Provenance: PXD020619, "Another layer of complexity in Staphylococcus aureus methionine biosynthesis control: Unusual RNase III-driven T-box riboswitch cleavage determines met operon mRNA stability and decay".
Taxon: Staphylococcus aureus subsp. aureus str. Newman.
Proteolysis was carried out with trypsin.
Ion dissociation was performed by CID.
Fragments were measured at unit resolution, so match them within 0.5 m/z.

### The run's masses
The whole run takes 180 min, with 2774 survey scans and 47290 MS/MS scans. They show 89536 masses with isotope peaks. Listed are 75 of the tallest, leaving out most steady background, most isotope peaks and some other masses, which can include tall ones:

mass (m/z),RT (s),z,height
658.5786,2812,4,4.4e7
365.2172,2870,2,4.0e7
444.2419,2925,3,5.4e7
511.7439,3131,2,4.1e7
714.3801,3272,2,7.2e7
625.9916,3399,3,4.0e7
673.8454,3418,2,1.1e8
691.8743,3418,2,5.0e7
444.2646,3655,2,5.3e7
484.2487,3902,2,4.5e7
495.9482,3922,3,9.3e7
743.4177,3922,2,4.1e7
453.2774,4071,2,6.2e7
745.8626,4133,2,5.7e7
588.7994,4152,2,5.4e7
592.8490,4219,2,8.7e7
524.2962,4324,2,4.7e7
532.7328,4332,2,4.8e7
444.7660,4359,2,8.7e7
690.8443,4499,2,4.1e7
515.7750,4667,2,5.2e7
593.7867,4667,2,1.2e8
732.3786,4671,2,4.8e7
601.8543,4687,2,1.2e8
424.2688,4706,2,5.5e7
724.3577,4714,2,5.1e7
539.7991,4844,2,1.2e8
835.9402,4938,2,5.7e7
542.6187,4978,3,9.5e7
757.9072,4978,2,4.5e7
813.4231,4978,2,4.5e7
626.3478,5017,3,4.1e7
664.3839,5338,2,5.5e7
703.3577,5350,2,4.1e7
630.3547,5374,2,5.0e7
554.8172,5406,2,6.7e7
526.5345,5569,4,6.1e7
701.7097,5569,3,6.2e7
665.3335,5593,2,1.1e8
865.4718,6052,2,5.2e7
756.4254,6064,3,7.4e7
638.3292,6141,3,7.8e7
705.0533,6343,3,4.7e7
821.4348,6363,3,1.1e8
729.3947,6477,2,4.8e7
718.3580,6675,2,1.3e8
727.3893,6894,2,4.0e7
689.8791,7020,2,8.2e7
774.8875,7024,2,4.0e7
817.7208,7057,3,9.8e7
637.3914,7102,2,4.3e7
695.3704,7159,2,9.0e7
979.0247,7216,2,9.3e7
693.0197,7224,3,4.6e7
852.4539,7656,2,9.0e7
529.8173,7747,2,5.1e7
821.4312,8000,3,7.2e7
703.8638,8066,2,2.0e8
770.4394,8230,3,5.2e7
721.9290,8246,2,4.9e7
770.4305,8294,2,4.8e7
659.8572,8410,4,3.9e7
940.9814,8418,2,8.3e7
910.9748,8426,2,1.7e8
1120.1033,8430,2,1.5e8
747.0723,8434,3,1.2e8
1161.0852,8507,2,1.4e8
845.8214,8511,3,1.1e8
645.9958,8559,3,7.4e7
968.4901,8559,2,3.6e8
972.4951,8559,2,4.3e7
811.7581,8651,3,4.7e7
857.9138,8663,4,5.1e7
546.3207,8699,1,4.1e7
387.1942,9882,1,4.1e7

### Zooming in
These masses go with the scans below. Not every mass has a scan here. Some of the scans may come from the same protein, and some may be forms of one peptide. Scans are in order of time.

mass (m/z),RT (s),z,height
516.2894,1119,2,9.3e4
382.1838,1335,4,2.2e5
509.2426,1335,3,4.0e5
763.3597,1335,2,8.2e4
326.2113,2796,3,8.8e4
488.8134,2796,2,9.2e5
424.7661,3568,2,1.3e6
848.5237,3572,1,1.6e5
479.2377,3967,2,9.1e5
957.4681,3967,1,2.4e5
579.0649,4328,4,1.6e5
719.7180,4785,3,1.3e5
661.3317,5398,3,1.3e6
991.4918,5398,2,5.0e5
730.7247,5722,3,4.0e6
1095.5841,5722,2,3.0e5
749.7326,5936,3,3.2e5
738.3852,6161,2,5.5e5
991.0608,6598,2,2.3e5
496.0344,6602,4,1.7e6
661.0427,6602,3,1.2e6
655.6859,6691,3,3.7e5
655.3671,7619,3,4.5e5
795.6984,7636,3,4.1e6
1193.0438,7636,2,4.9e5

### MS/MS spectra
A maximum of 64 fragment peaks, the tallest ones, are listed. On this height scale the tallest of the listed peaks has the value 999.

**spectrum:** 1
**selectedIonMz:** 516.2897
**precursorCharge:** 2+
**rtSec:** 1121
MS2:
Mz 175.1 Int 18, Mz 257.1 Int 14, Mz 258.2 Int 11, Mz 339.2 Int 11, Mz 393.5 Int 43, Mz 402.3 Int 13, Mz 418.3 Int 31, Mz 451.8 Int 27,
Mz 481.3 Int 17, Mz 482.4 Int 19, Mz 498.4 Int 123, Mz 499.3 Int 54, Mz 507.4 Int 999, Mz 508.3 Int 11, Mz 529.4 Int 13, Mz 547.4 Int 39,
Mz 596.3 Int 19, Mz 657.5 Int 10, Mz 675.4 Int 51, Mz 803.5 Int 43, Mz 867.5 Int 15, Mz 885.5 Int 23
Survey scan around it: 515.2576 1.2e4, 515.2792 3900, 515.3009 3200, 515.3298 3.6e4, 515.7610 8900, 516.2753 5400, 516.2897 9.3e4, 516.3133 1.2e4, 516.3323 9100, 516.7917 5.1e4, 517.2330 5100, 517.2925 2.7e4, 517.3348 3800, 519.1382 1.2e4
What each peak is:
418.3 y4
547.4 y5 +E
675.4 y6 +K
803.5 y7 +Q
451.8 y8 2+ +V
885.5 b8
339.2 b3-H2O
867.5 b8-H2O
507.4 parent-H2O 2+
Sequence: EVQKETGIK (0.99)
Protein: Glutamate--tRNA ligase (gltX, A6QEI0)

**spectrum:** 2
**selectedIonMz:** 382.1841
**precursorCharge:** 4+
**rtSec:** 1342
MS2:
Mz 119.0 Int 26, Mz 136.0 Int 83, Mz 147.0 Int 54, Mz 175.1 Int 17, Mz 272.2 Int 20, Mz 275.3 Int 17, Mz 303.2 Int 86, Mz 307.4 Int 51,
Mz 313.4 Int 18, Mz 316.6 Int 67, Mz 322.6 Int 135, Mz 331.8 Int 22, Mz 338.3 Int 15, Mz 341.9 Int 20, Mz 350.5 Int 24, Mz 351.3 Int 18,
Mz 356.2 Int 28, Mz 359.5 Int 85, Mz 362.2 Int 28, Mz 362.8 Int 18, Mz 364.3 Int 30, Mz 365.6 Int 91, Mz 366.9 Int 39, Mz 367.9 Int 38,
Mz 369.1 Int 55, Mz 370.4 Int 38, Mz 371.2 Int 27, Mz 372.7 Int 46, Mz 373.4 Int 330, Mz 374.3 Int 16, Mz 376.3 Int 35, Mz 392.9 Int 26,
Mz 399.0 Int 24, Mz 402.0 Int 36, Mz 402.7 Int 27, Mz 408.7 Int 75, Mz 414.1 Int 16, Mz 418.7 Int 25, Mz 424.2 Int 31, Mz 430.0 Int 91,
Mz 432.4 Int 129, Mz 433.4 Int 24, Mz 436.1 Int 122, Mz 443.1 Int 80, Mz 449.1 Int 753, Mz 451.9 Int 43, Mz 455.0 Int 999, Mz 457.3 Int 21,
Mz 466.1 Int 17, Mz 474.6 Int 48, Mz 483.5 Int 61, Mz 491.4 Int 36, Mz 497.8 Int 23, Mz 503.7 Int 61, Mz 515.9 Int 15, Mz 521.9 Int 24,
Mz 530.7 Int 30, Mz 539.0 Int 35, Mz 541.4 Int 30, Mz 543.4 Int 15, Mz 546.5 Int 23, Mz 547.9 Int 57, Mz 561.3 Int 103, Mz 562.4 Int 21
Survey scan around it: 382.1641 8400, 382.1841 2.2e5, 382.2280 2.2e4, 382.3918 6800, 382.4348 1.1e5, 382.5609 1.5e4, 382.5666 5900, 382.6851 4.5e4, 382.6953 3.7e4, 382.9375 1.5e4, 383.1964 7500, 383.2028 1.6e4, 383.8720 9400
What each peak is:
303.2 y2 +QR
432.4 y3 +E
561.3 y4 +E
436.1 y11 3+
455.0 y12 3+ +G
365.6 b10 3+
136.0 immonium Y
433.4 y3 13C
562.4 y4 13C
Sequence: YGGQHAHLTEEQR (0.99)
Protein: Glutamate--tRNA ligase (gltX, A6QEI0)

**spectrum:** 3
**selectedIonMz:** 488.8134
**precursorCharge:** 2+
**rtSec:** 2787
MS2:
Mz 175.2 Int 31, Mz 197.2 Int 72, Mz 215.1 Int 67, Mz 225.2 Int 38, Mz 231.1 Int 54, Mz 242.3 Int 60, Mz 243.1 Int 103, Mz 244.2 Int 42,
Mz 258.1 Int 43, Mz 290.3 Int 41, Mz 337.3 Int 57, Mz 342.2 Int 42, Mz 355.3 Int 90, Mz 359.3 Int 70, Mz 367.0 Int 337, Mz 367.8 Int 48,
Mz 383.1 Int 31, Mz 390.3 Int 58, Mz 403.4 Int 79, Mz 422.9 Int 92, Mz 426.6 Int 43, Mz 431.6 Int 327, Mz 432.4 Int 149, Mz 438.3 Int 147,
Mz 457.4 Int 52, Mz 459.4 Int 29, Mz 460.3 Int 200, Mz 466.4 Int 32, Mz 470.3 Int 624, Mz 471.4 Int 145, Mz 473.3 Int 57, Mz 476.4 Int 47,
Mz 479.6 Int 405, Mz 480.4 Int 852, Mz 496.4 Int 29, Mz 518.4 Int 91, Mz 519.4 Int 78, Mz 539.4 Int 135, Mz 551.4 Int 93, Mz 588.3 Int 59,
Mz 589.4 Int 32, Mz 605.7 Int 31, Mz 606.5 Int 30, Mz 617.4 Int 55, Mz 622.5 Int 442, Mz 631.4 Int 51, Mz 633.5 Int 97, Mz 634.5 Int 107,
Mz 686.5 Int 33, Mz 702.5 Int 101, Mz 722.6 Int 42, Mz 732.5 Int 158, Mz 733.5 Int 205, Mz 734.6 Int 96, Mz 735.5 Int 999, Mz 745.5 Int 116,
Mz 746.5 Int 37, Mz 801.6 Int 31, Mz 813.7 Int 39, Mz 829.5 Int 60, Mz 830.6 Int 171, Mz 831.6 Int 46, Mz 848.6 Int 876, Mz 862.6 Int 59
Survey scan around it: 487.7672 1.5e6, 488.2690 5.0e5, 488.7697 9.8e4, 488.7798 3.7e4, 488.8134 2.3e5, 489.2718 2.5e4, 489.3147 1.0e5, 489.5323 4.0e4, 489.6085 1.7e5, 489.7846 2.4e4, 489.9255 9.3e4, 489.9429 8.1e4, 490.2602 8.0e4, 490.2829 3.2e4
What each peak is:
438.3 y3 +YQK
551.4 y4 +L
622.5 y5 +A
735.5 y6 +I
848.6 y7 +L
242.3 b2 +KL
355.3 b3 +I
539.4 b5 +AL
702.5 b6 +Y
830.6 b7 +Q
225.2 b2-NH3
337.3 b3-H2O
813.7 b7-NH3
479.6 parent-H2O 2+
Sequence: KLIALYQK (0.99)
Protein: Glutamate--tRNA ligase (gltX, A6QEI0)

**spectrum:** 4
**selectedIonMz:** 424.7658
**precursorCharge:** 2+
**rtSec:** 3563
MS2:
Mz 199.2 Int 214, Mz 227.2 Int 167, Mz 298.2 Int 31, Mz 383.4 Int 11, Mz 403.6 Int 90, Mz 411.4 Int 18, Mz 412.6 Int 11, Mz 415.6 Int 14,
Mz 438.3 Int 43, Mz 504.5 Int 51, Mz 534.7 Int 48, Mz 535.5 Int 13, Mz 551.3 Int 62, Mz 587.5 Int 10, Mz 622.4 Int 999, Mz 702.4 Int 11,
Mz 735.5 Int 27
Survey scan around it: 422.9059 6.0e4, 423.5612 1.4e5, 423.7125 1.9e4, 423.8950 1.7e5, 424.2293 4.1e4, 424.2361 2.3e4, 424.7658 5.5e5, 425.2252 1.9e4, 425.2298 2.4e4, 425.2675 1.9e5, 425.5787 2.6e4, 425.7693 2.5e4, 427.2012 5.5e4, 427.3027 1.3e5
Against scan 3, this peptide measures about 128.10 Da lighter. Shared peaks include scan 3's y3, y4, y5 and y6. Moved by the same mass: that scan's b3 to 227.2 (b2 here), b5 to 411.4 (b4 here), b7 to 702.4 (b6 here).
What each peak is:
438.3 y3 +YQK
551.3 y4 +L
622.4 y5 +A
735.5 y6 +I
227.2 b2 +LI
298.2 b3 +A
411.4 b4 +L
702.4 b6 +YQ
199.2 a2
Sequence: LIALYQK (0.99)
Protein: Glutamate--tRNA ligase (gltX, A6QEI0)

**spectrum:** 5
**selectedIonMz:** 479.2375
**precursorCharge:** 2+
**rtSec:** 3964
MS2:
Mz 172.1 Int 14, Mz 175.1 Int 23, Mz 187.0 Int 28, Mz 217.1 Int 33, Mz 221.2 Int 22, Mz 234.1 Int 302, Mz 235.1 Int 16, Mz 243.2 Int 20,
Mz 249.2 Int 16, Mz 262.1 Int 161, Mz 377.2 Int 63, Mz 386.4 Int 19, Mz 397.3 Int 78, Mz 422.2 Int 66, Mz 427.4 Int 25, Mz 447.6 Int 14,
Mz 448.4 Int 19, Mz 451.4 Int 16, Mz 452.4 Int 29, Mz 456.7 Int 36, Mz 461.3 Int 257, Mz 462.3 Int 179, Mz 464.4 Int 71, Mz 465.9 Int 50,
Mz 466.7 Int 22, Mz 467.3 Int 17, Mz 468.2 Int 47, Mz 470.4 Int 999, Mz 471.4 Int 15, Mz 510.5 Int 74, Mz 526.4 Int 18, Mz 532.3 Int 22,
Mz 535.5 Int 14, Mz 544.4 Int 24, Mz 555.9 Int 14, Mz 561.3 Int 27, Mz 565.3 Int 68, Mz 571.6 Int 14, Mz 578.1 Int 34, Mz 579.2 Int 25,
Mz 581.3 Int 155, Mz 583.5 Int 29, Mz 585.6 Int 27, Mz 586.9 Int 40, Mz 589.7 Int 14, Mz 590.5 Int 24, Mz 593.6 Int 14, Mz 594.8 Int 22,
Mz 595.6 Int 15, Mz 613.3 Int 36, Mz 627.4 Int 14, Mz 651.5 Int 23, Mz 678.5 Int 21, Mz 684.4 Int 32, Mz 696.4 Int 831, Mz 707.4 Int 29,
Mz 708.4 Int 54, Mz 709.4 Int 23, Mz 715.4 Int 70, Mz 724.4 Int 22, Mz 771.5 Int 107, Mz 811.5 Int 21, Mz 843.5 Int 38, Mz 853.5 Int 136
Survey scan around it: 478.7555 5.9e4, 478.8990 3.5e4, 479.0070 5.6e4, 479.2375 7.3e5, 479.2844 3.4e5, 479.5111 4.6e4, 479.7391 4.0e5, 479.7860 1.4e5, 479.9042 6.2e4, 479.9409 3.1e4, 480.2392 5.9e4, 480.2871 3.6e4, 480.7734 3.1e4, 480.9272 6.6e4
What each peak is:
397.3 y3 +YSK
510.5 y4 +L
581.3 y5 +A
696.4 y6 +D
843.5 y7 +F
262.1 b2 +NF
377.2 b3 +D
561.3 b5 +AL
724.4 b6 +Y
811.5 b7 +S
678.5 y6-H2O
544.4 b5-NH3
234.1 y2 or a2
470.4 parent-H2O 2+
Sequence: NFDALYSK (0.99)
Protein: Glyoxalase family protein (NWMN_1416, A0A0H3K8N6)

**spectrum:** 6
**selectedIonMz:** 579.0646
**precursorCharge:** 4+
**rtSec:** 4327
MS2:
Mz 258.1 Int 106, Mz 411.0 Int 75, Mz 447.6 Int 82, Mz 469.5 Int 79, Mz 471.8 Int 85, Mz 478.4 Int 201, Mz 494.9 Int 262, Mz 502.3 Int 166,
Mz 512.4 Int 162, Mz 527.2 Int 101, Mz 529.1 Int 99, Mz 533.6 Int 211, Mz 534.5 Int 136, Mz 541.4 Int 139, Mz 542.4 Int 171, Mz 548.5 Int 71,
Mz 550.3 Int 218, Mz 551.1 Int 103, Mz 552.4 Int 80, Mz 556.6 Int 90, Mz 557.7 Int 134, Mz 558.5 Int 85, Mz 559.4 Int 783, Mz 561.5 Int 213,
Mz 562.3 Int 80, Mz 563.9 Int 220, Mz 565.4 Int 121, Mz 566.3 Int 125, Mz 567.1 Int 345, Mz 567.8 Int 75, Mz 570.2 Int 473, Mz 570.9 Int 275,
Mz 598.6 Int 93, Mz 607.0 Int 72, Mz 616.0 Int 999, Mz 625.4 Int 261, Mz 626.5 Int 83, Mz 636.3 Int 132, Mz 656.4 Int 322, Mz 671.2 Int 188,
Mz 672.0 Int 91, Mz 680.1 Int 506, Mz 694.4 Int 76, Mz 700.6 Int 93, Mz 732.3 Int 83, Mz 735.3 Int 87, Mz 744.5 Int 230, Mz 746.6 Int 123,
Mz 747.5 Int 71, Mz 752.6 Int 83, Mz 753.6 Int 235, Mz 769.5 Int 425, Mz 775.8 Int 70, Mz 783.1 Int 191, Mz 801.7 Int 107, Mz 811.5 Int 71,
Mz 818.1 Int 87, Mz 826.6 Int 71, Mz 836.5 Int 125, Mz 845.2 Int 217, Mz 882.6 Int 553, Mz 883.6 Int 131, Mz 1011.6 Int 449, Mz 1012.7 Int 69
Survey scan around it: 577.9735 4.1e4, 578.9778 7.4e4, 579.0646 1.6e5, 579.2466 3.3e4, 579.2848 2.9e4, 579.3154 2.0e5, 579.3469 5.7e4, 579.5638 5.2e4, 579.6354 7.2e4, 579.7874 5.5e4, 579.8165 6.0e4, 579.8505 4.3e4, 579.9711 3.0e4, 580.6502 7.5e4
What each peak is:
494.9 y8 2+
559.4 y9 2+ +E
616.0 y10 2+ +I
411.0 y10 3+
680.1 y11 2+ +Q
744.5 y12 2+ +E
801.7 y13 2+ +N
845.2 y14 2+ +S
563.9 y14 3+
512.4 b4
625.4 b5 +I
826.6 b7 +SN
478.4 b8 2+ +E
542.4 b9 2+ +Q
607.0 y10-H2O 2+
694.4 b6-H2O
626.5 b5 13C
Sequence: IREIISNEQIETQDELVKR (0.99)
Protein: Arginine repressor (argR, A6QH66)

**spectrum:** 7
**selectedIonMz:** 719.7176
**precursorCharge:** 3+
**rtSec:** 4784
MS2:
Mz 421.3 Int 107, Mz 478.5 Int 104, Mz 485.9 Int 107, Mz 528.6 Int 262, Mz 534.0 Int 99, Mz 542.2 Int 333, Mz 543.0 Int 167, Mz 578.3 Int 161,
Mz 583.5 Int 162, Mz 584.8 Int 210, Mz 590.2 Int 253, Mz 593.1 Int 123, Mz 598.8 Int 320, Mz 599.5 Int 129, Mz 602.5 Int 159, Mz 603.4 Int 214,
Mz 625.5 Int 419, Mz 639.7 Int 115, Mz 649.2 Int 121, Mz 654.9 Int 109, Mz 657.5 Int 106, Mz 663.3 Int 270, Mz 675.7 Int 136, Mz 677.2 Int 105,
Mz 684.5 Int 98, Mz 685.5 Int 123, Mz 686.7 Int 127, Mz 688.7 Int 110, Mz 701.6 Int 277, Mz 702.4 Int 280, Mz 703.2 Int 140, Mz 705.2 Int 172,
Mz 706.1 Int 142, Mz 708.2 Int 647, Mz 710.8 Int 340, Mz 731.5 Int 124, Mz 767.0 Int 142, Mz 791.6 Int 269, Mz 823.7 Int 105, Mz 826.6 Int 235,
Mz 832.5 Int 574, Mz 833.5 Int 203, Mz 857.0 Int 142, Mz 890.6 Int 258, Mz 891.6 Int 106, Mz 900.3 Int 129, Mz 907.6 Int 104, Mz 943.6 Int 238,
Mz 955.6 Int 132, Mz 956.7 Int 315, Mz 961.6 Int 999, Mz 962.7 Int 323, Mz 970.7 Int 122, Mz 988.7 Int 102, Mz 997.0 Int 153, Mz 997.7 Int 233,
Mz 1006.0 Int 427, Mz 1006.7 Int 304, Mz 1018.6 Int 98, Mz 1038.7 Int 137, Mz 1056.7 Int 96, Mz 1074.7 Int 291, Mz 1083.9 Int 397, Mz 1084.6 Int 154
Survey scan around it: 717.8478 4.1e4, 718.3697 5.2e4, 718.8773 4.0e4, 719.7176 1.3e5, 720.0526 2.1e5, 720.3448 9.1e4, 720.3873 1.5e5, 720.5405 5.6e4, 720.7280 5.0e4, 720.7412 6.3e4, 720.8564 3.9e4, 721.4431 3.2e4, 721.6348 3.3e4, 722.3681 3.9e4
Against scan 6, the neutral mass is about 156.10 Da lighter. The peaks in common include that scan's b5, b8 2+ and b9 2+. Moved by the same mass, divided by the ion's charge: scan 6's y14 2+ to 767.0 (y13 2+ here).
What each peak is:
603.4 y5
731.5 y6 +Q
832.5 y7 +T
961.6 y8 +E
1074.7 y9 +I
767.0 y13 2+
823.7 y14 2+ +I
625.5 b5
955.6 b8 +SNE
478.5 b8 2+
542.2 b9 2+ +Q
598.8 b10 2+ +I
900.3 b15 2+
956.7 b16 2+ +L
1006.0 b17 2+ +V
943.6 y8-H2O
826.6 b7 or b14-H2O 2+
833.5 y7 13C
962.7 y8 13C
Sequence: IREIISNEQIETQDELVK (0.99)
Protein: Arginine repressor (argR, A6QH66)

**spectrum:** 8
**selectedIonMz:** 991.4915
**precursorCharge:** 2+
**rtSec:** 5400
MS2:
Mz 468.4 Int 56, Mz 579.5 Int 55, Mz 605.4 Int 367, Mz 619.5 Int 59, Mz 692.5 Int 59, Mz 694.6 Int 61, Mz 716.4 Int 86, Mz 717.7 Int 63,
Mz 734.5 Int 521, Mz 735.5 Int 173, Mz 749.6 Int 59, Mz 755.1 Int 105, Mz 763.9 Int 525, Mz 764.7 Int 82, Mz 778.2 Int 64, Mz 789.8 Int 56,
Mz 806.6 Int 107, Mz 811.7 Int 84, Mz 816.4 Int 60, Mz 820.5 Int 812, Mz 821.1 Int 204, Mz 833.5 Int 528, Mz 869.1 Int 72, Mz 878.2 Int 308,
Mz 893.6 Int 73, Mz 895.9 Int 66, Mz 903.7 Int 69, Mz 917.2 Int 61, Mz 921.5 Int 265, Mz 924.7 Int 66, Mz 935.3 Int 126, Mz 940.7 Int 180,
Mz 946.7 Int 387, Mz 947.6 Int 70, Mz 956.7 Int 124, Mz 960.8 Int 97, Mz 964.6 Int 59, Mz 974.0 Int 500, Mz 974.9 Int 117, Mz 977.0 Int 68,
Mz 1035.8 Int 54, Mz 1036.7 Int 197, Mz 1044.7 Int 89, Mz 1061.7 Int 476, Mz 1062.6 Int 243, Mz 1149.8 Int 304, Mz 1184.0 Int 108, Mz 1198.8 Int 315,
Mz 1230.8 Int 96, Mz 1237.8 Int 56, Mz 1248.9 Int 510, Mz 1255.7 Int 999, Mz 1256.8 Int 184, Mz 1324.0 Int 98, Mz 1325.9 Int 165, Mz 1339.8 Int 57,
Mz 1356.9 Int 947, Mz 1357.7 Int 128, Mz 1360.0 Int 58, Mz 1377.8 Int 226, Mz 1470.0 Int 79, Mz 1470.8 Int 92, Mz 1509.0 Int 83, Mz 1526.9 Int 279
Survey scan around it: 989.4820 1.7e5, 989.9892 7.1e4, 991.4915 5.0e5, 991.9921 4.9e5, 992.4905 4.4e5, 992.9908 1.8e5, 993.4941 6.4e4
What each peak is:
605.4 y5
734.5 y6 +E
833.5 y7 +V
946.7 y8 +I
1061.7 y9 +D
1198.8 y10 +H
1255.7 y11 +G
1356.9 y12 +T
1470.0 y13 +L
1526.9 y14 +G
763.9 y14 2+
820.5 y15 2+ +L
878.2 y16 2+ +D
935.3 y17 2+ +N
1036.7 b10
1149.8 b11 +I
1248.9 b12 +V
1377.8 b13 +E
1509.0 b14 +M
716.4 y6-H2O
1237.8 y11-H2O
619.5 y11-H2O 2+
1339.8 y12-NH3
811.7 y15-H2O 2+
869.1 y16-H2O 2+
903.7 b9-H2O
1230.8 b12-H2O
1360.0 b13-H2O
893.6 a9
755.1 b14 2+ or y14-H2O 2+
735.5 y6 13C
947.6 y8 13C
1062.6 y9 13C
1256.8 y11 13C
1357.7 y12 13C
Sequence: LNDLGLTGHDIVEMNGQR (0.99)
Protein: Glyoxalase family protein (NWMN_1416, A0A0H3K8N6)

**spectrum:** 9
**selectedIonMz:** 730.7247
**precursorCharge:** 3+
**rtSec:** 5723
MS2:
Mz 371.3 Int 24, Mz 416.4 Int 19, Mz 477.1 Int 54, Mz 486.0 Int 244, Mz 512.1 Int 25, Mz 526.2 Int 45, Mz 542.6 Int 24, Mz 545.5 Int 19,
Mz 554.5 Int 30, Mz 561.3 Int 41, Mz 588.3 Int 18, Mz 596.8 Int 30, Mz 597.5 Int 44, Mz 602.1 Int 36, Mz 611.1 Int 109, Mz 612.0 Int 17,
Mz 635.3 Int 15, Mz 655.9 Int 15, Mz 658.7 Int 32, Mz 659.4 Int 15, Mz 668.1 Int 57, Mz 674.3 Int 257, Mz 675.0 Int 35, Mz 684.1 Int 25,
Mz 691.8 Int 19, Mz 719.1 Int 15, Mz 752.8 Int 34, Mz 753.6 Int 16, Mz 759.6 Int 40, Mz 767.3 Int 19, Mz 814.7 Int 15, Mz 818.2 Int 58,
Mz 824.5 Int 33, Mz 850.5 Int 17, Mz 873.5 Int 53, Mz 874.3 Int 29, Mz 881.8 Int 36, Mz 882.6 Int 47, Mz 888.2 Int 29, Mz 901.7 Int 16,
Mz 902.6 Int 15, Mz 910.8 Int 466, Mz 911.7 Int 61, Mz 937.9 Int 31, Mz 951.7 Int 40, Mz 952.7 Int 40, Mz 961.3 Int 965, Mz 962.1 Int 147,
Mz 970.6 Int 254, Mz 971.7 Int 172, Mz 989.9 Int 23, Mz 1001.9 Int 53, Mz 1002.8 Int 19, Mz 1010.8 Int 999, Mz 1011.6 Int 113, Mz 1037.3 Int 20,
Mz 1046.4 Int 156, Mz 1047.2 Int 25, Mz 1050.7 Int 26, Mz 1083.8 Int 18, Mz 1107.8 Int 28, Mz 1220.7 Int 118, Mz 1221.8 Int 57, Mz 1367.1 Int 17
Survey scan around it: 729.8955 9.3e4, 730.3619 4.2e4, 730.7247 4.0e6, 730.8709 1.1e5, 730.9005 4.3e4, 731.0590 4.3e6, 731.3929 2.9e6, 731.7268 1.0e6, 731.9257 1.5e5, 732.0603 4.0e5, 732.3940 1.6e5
What each peak is:
759.6 y7
873.5 y8 +N
970.6 y9 +P
486.0 y9 2+
1083.8 y10 +L
542.6 y10 2+
684.1 y13 2+ +GPE
818.2 y15 2+ +MH
910.8 y17 2+ +GQ
961.3 y18 2+ +T
1010.8 y19 2+ +V
674.3 y19 3+
1046.4 y20 2+ +A
371.3 b4
824.5 b8
1107.8 b11 +GPE
554.5 b11 2+
1220.7 b12 +L
611.1 b12 2+
888.2 b17 2+
937.9 b18 2+ +V
971.7 y9 13C
1221.8 b12 13C
Sequence: VAVTGQMHGPELPNTIEVLGK (0.99)
Protein: Glutamate--tRNA ligase (gltX, A6QEI0)

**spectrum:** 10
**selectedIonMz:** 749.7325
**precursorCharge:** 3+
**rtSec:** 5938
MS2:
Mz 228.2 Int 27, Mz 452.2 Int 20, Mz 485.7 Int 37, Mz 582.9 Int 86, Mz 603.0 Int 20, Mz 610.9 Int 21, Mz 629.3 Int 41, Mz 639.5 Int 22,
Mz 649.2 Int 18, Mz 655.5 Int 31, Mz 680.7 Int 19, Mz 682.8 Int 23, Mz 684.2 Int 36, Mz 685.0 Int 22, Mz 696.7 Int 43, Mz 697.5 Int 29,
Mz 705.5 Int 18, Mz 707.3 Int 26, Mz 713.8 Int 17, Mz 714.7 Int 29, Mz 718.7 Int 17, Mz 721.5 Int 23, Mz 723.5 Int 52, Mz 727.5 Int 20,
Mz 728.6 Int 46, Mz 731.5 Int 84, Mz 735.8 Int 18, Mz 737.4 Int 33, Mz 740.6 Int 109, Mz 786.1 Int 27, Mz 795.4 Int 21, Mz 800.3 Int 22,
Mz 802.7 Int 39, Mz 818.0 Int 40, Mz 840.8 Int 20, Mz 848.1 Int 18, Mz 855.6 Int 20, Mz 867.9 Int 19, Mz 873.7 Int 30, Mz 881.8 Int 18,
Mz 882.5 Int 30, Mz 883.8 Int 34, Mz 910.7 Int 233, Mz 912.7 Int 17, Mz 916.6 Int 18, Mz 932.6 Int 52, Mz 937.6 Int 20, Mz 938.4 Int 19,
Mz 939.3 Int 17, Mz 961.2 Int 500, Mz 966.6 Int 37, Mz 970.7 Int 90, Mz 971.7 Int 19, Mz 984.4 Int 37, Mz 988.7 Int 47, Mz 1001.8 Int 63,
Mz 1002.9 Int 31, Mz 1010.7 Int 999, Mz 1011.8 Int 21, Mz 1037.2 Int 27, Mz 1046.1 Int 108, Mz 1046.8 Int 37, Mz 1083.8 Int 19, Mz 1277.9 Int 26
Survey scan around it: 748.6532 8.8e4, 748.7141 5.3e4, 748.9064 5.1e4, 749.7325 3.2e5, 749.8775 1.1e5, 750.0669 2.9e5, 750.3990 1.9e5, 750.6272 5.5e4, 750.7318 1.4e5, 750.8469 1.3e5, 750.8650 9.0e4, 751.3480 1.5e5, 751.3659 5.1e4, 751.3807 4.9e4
Compared with scan 9, this peptide measures about 57.02 Da heavier. The peaks in common include that scan's y9, y9 2+, y13 2+, y15 2+, y17 2+, y18 2+, y19 2+ and y20 2+. Shifted by that mass, divided by the ion's charge: that scan's b11 2+ to 582.9, b12 2+ to 639.5.
What each peak is:
970.7 y9
485.7 y9 2+
655.5 y12 2+ +PEL
684.2 y13 2+ +G
818.0 y15 2+ +MH
910.7 y17 2+ +GQ
961.2 y18 2+ +T
1010.7 y19 2+ +V
1046.1 y20 2+ +A
228.2 b2 +[Carbamidomethyl]-VA
582.9 b11 2+
639.5 b12 2+ +L
795.4 b15 2+ +PNT
971.7 y9 13C
Sequence: [Carbamidomethyl]-VAVTGQMHGPELPNTIEVLGK (0.80)
Protein: Glutamate--tRNA ligase (gltX, A6QEI0), if the peptide is right

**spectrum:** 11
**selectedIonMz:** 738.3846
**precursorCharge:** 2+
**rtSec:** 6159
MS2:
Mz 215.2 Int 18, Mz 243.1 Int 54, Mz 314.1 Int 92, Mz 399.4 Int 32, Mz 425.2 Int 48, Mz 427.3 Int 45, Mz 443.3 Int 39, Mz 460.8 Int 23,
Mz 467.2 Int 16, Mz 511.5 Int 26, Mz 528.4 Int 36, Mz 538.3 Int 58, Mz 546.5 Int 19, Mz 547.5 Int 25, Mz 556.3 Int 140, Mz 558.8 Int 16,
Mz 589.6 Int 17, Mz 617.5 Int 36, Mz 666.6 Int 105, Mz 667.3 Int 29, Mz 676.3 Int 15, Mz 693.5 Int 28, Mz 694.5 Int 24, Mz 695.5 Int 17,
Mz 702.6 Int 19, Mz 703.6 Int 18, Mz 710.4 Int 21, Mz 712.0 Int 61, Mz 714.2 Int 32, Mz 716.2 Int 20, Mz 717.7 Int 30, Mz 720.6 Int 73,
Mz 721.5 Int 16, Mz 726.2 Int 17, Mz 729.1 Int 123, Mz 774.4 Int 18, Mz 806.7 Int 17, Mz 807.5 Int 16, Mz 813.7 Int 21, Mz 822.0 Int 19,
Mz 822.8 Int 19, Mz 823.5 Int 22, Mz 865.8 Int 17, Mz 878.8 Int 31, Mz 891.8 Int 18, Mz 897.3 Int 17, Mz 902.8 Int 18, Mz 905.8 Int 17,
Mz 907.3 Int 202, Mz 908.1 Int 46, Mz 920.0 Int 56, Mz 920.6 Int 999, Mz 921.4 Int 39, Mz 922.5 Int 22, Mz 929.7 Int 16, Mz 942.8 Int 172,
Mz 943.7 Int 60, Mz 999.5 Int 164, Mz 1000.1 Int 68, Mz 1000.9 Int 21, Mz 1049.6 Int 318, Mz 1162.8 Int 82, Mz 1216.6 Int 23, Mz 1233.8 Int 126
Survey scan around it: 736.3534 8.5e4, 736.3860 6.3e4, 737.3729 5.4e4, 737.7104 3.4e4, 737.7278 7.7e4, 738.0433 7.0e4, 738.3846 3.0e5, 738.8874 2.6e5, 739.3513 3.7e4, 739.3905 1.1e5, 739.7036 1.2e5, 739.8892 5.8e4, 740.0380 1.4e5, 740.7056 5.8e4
What each peak is:
547.5 y5
823.5 y7 +FE
920.6 y8 +P
460.8 y8 2+
1049.6 y9 +E
1162.8 y10 +L
1233.8 y11 +A
617.5 y11 2+
243.1 b2 +LE
314.1 b3 +A
427.3 b4 +L
556.3 b5 +E
443.3 y4-NH3
538.3 b5-H2O
399.4 a4
528.4 a5
729.1 parent-H2O 2+
Sequence: LEALEPFESAEIK (0.99)
Protein: Glutamate--tRNA ligase (gltX, A6QEI0)

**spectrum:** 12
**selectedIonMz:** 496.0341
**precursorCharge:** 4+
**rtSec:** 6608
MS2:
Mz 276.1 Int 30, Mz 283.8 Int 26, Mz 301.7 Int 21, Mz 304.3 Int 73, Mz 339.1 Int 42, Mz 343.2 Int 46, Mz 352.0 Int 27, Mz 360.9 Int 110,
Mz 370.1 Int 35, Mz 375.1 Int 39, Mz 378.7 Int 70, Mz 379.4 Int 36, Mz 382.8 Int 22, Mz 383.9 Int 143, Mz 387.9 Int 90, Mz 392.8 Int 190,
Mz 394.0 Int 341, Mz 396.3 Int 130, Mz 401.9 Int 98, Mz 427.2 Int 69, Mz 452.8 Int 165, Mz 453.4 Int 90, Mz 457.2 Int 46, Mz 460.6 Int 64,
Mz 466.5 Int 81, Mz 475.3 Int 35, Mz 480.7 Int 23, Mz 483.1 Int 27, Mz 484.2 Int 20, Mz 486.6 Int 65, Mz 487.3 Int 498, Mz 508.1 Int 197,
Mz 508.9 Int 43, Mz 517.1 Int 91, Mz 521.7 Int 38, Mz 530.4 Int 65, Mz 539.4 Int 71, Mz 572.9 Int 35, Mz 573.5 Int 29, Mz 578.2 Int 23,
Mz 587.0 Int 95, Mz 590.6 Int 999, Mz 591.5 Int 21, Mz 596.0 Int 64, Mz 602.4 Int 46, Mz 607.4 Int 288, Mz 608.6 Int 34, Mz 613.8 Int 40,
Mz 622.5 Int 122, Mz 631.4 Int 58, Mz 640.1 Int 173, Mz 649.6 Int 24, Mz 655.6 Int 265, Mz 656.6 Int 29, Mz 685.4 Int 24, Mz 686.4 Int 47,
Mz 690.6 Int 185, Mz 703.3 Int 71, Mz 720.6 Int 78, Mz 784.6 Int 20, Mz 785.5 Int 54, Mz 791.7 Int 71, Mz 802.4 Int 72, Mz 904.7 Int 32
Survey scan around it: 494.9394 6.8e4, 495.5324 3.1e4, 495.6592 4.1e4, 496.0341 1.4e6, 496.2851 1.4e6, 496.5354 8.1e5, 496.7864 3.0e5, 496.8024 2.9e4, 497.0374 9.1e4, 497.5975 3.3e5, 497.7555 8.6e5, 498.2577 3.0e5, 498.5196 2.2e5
What each peak is:
607.4 y5
720.6 y6 +L
360.9 y6 2+
396.3 y7 2+ +A
452.8 y8 2+ +L
517.1 y9 2+ +Q
590.6 y10 2+ +F
394.0 y10 3+
640.1 y11 2+ +V
690.6 y12 2+ +T
602.4 b5
703.3 b6 +T
802.4 b7 +V
401.9 b7 2+
475.3 b8 2+ +F
539.4 b9 2+ +Q
596.0 b10 2+ +L
587.0 b10-H2O 2+
622.5 b11-H2O 2+
608.6 y5 13C
Sequence: QKDTETVFQLALPHLIK (0.99)
Protein: Glutamate--tRNA ligase (gltX, A6QEI0)

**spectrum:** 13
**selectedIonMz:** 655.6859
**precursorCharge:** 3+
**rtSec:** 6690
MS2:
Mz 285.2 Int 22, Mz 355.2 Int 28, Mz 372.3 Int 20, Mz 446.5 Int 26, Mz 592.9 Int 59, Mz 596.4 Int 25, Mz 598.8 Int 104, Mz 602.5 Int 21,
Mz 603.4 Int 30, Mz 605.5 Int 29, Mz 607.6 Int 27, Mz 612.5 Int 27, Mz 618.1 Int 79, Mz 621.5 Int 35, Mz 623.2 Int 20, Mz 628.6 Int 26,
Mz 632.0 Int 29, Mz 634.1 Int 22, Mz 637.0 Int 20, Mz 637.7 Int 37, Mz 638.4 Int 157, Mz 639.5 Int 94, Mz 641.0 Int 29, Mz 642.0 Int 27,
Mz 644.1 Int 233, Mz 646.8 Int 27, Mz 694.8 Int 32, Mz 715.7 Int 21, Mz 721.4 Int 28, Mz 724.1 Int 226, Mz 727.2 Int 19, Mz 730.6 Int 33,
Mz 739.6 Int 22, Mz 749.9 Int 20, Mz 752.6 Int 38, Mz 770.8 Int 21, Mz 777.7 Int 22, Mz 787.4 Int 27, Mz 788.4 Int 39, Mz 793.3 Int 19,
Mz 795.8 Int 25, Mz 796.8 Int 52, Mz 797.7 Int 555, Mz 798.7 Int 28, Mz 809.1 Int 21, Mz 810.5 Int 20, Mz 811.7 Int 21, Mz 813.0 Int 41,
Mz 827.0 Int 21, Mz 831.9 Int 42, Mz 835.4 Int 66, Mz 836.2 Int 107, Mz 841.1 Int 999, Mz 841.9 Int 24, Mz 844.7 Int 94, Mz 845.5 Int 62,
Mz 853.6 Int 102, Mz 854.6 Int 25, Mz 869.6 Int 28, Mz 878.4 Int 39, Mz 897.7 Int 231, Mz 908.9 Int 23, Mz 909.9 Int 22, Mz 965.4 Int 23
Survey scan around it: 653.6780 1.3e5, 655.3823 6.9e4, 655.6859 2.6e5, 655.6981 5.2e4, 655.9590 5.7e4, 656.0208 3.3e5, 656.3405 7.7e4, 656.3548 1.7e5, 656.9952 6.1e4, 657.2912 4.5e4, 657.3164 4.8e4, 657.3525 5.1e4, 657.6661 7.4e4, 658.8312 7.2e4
What each peak is:
602.5 y5
724.1 y13 2+
797.7 y14 2+ +F
841.1 y15 2+ +S
897.7 y16 2+ +I
598.8 y16 3+
285.2 b3 +GNI
634.1 b6 +SFD
721.4 b7 +S
835.4 b8 +N
Sequence: GNISFDSNGIGDWVIVK[Label:13C(6)15N(2)]K[Label:13C(6)15N(2)] (0.99)
Protein: Glutamate--tRNA ligase (gltX, A6QEI0)

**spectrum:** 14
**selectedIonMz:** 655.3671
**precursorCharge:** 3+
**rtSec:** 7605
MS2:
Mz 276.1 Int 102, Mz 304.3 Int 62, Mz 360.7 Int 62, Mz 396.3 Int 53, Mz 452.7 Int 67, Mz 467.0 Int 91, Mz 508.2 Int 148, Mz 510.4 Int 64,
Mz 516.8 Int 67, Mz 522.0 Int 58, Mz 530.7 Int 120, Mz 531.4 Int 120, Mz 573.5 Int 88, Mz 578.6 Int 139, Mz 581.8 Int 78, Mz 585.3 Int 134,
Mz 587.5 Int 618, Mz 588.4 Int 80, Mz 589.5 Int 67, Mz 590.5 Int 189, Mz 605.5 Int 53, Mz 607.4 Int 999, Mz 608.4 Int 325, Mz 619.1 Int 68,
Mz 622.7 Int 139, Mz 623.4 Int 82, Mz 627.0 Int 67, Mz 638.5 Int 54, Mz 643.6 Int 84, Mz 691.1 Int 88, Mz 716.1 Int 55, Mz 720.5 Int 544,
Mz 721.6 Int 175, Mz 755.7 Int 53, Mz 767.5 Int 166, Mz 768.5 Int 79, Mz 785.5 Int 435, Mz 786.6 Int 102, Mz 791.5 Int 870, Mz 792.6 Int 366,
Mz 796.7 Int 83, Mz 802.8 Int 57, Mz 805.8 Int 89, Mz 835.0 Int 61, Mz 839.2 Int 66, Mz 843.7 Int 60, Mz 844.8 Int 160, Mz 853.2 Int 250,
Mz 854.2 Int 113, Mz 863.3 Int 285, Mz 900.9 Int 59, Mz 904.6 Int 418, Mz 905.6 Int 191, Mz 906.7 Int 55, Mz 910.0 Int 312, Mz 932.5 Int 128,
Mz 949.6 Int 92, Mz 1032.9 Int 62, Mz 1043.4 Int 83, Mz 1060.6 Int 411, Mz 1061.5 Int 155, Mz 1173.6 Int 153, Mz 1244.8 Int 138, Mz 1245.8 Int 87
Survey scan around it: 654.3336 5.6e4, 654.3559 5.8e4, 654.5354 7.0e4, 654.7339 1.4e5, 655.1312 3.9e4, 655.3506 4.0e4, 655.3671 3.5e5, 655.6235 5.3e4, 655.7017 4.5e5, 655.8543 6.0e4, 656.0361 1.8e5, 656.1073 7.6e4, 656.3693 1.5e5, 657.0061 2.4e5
Against scan 12, the neutral mass is about 17.03 Da lighter. The peaks in common include scan 12's y5, y6, y7 2+ and y9 2+. Shifted by that mass, divided by the ion's charge: that scan's b5 to 585.3, b7 to 785.5, b8 2+ to 467.0, b10 2+ to 587.5.
What each peak is:
510.4 y4
607.4 y5 +P
304.3 y5 2+
720.5 y6 +L
791.5 y7 +A
396.3 y7 2+
904.6 y8 +L
1032.9 y9 +Q
516.8 y9 2+
805.8 y14 2+
863.3 y15 2+ +D
585.3 b5
785.5 b7 +TV
932.5 b8 +F
467.0 b8 2+
1060.6 b9 +Q
1173.6 b10 +L
587.5 b10 2+
1244.8 b11 +A
622.7 b11 2+
853.2 b15 2+
910.0 b16 2+ +I
767.5 b7-H2O
578.6 b10-H2O 2+
590.5 y10 2+ or y5-NH3
796.7 b14 2+ or y14-H2O 2+
608.4 y5 13C
721.6 y6 13C
786.6 b7 13C
792.6 y7 13C
905.6 y8 13C
1061.5 b9 13C
1245.8 b11 13C
Sequence: [Gln->pyro-Glu]-QKDTETVFQLALPHLIK (0.99)
Protein: Glutamate--tRNA ligase (gltX, A6QEI0)

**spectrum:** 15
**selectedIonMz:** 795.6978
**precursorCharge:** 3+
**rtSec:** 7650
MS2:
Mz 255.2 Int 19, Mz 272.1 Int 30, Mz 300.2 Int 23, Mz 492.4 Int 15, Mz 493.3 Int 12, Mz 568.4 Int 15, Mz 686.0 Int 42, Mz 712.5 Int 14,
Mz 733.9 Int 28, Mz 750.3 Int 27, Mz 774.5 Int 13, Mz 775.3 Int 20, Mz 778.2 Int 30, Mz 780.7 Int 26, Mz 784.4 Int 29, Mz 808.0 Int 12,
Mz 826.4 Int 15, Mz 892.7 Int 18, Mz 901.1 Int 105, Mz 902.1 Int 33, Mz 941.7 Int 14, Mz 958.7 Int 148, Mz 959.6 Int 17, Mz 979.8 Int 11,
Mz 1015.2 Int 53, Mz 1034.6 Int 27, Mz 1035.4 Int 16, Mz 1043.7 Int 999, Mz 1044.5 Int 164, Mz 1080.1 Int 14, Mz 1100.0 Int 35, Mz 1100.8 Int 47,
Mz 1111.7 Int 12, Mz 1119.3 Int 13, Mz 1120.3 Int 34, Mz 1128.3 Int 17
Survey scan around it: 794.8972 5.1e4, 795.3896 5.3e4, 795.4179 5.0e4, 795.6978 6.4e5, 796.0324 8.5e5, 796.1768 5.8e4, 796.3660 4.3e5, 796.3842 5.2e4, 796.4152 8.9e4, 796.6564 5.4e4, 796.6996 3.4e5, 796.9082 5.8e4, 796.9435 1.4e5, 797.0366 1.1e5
What each peak is:
686.0 y12 2+
750.3 y13 2+ +E
901.1 y15 2+ +WD
958.7 y16 2+ +D
1043.7 y18 2+ +GL
1100.0 y19 2+ +L
733.9 y19 3+
300.2 b2 +WL
780.7 b13 2+
1034.6 y18-H2O 2+
272.1 a2
Sequence: WLGLDWDESVDKDNGYGPYR (0.99)
Protein: Glutamate--tRNA ligase (gltX, A6QEI0)

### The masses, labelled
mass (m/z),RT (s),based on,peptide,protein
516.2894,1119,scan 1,EVQKETGIK,gltX
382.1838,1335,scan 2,YGGQHAHLTEEQR,gltX
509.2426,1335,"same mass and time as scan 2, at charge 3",YGGQHAHLTEEQR,gltX
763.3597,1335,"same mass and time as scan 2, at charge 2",YGGQHAHLTEEQR,gltX
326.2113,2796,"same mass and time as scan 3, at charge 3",KLIALYQK,gltX
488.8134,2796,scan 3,KLIALYQK,gltX
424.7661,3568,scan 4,LIALYQK,gltX
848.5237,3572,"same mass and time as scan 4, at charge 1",LIALYQK,gltX
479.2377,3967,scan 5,NFDALYSK,Glyoxalase family protein (A0A0H3K8N6)
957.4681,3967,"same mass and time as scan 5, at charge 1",NFDALYSK,Glyoxalase family protein (A0A0H3K8N6)
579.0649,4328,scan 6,IREIISNEQIETQDELVKR,argR
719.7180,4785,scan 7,IREIISNEQIETQDELVK,argR
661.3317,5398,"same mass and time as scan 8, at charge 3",LNDLGLTGHDIVEMNGQR,Glyoxalase family protein (A0A0H3K8N6)
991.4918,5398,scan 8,LNDLGLTGHDIVEMNGQR,Glyoxalase family protein (A0A0H3K8N6)
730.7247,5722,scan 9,VAVTGQMHGPELPNTIEVLGK,gltX
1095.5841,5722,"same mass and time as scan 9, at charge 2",VAVTGQMHGPELPNTIEVLGK,gltX
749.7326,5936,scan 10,[Carbamidomethyl]-VAVTGQMHGPELPNTIEVLGK (uncertain),"gltX, if the peptide is right"
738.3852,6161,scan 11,LEALEPFESAEIK,gltX
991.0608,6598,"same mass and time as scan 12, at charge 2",QKDTETVFQLALPHLIK,gltX
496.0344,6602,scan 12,QKDTETVFQLALPHLIK,gltX
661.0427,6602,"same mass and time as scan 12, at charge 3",QKDTETVFQLALPHLIK,gltX
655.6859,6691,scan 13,GNISFDSNGIGDWVIVK[Label:13C(6)15N(2)]K[Label:13C(6)15N(2)],gltX
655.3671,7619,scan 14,[Gln->pyro-Glu]-QKDTETVFQLALPHLIK,gltX
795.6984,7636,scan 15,WLGLDWDESVDKDNGYGPYR,gltX
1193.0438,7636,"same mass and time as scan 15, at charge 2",WLGLDWDESVDKDNGYGPYR,gltX

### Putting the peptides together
- Scans 1, 2, 3, 4, 9, 11, 12, 13, 14 and 15: 9 peptides of Glutamate--tRNA ligase (gltX, A6QEI0). These scans cover residues 65-84, 131-143, 173-190, 331-347, 365-372, 418-430, 435-443 and 453-473 of its 484 residues. Scan 10 may belong here too.
- Scans 5 and 8: 2 peptides of Glyoxalase family protein (NWMN_1416, A0A0H3K8N6). These scans cover residues 82-107 of its 123 residues.
- Scans 6 and 7: 2 peptides of Arginine repressor (argR, A6QH66). These scans cover residues 11-29 of its 150 residues.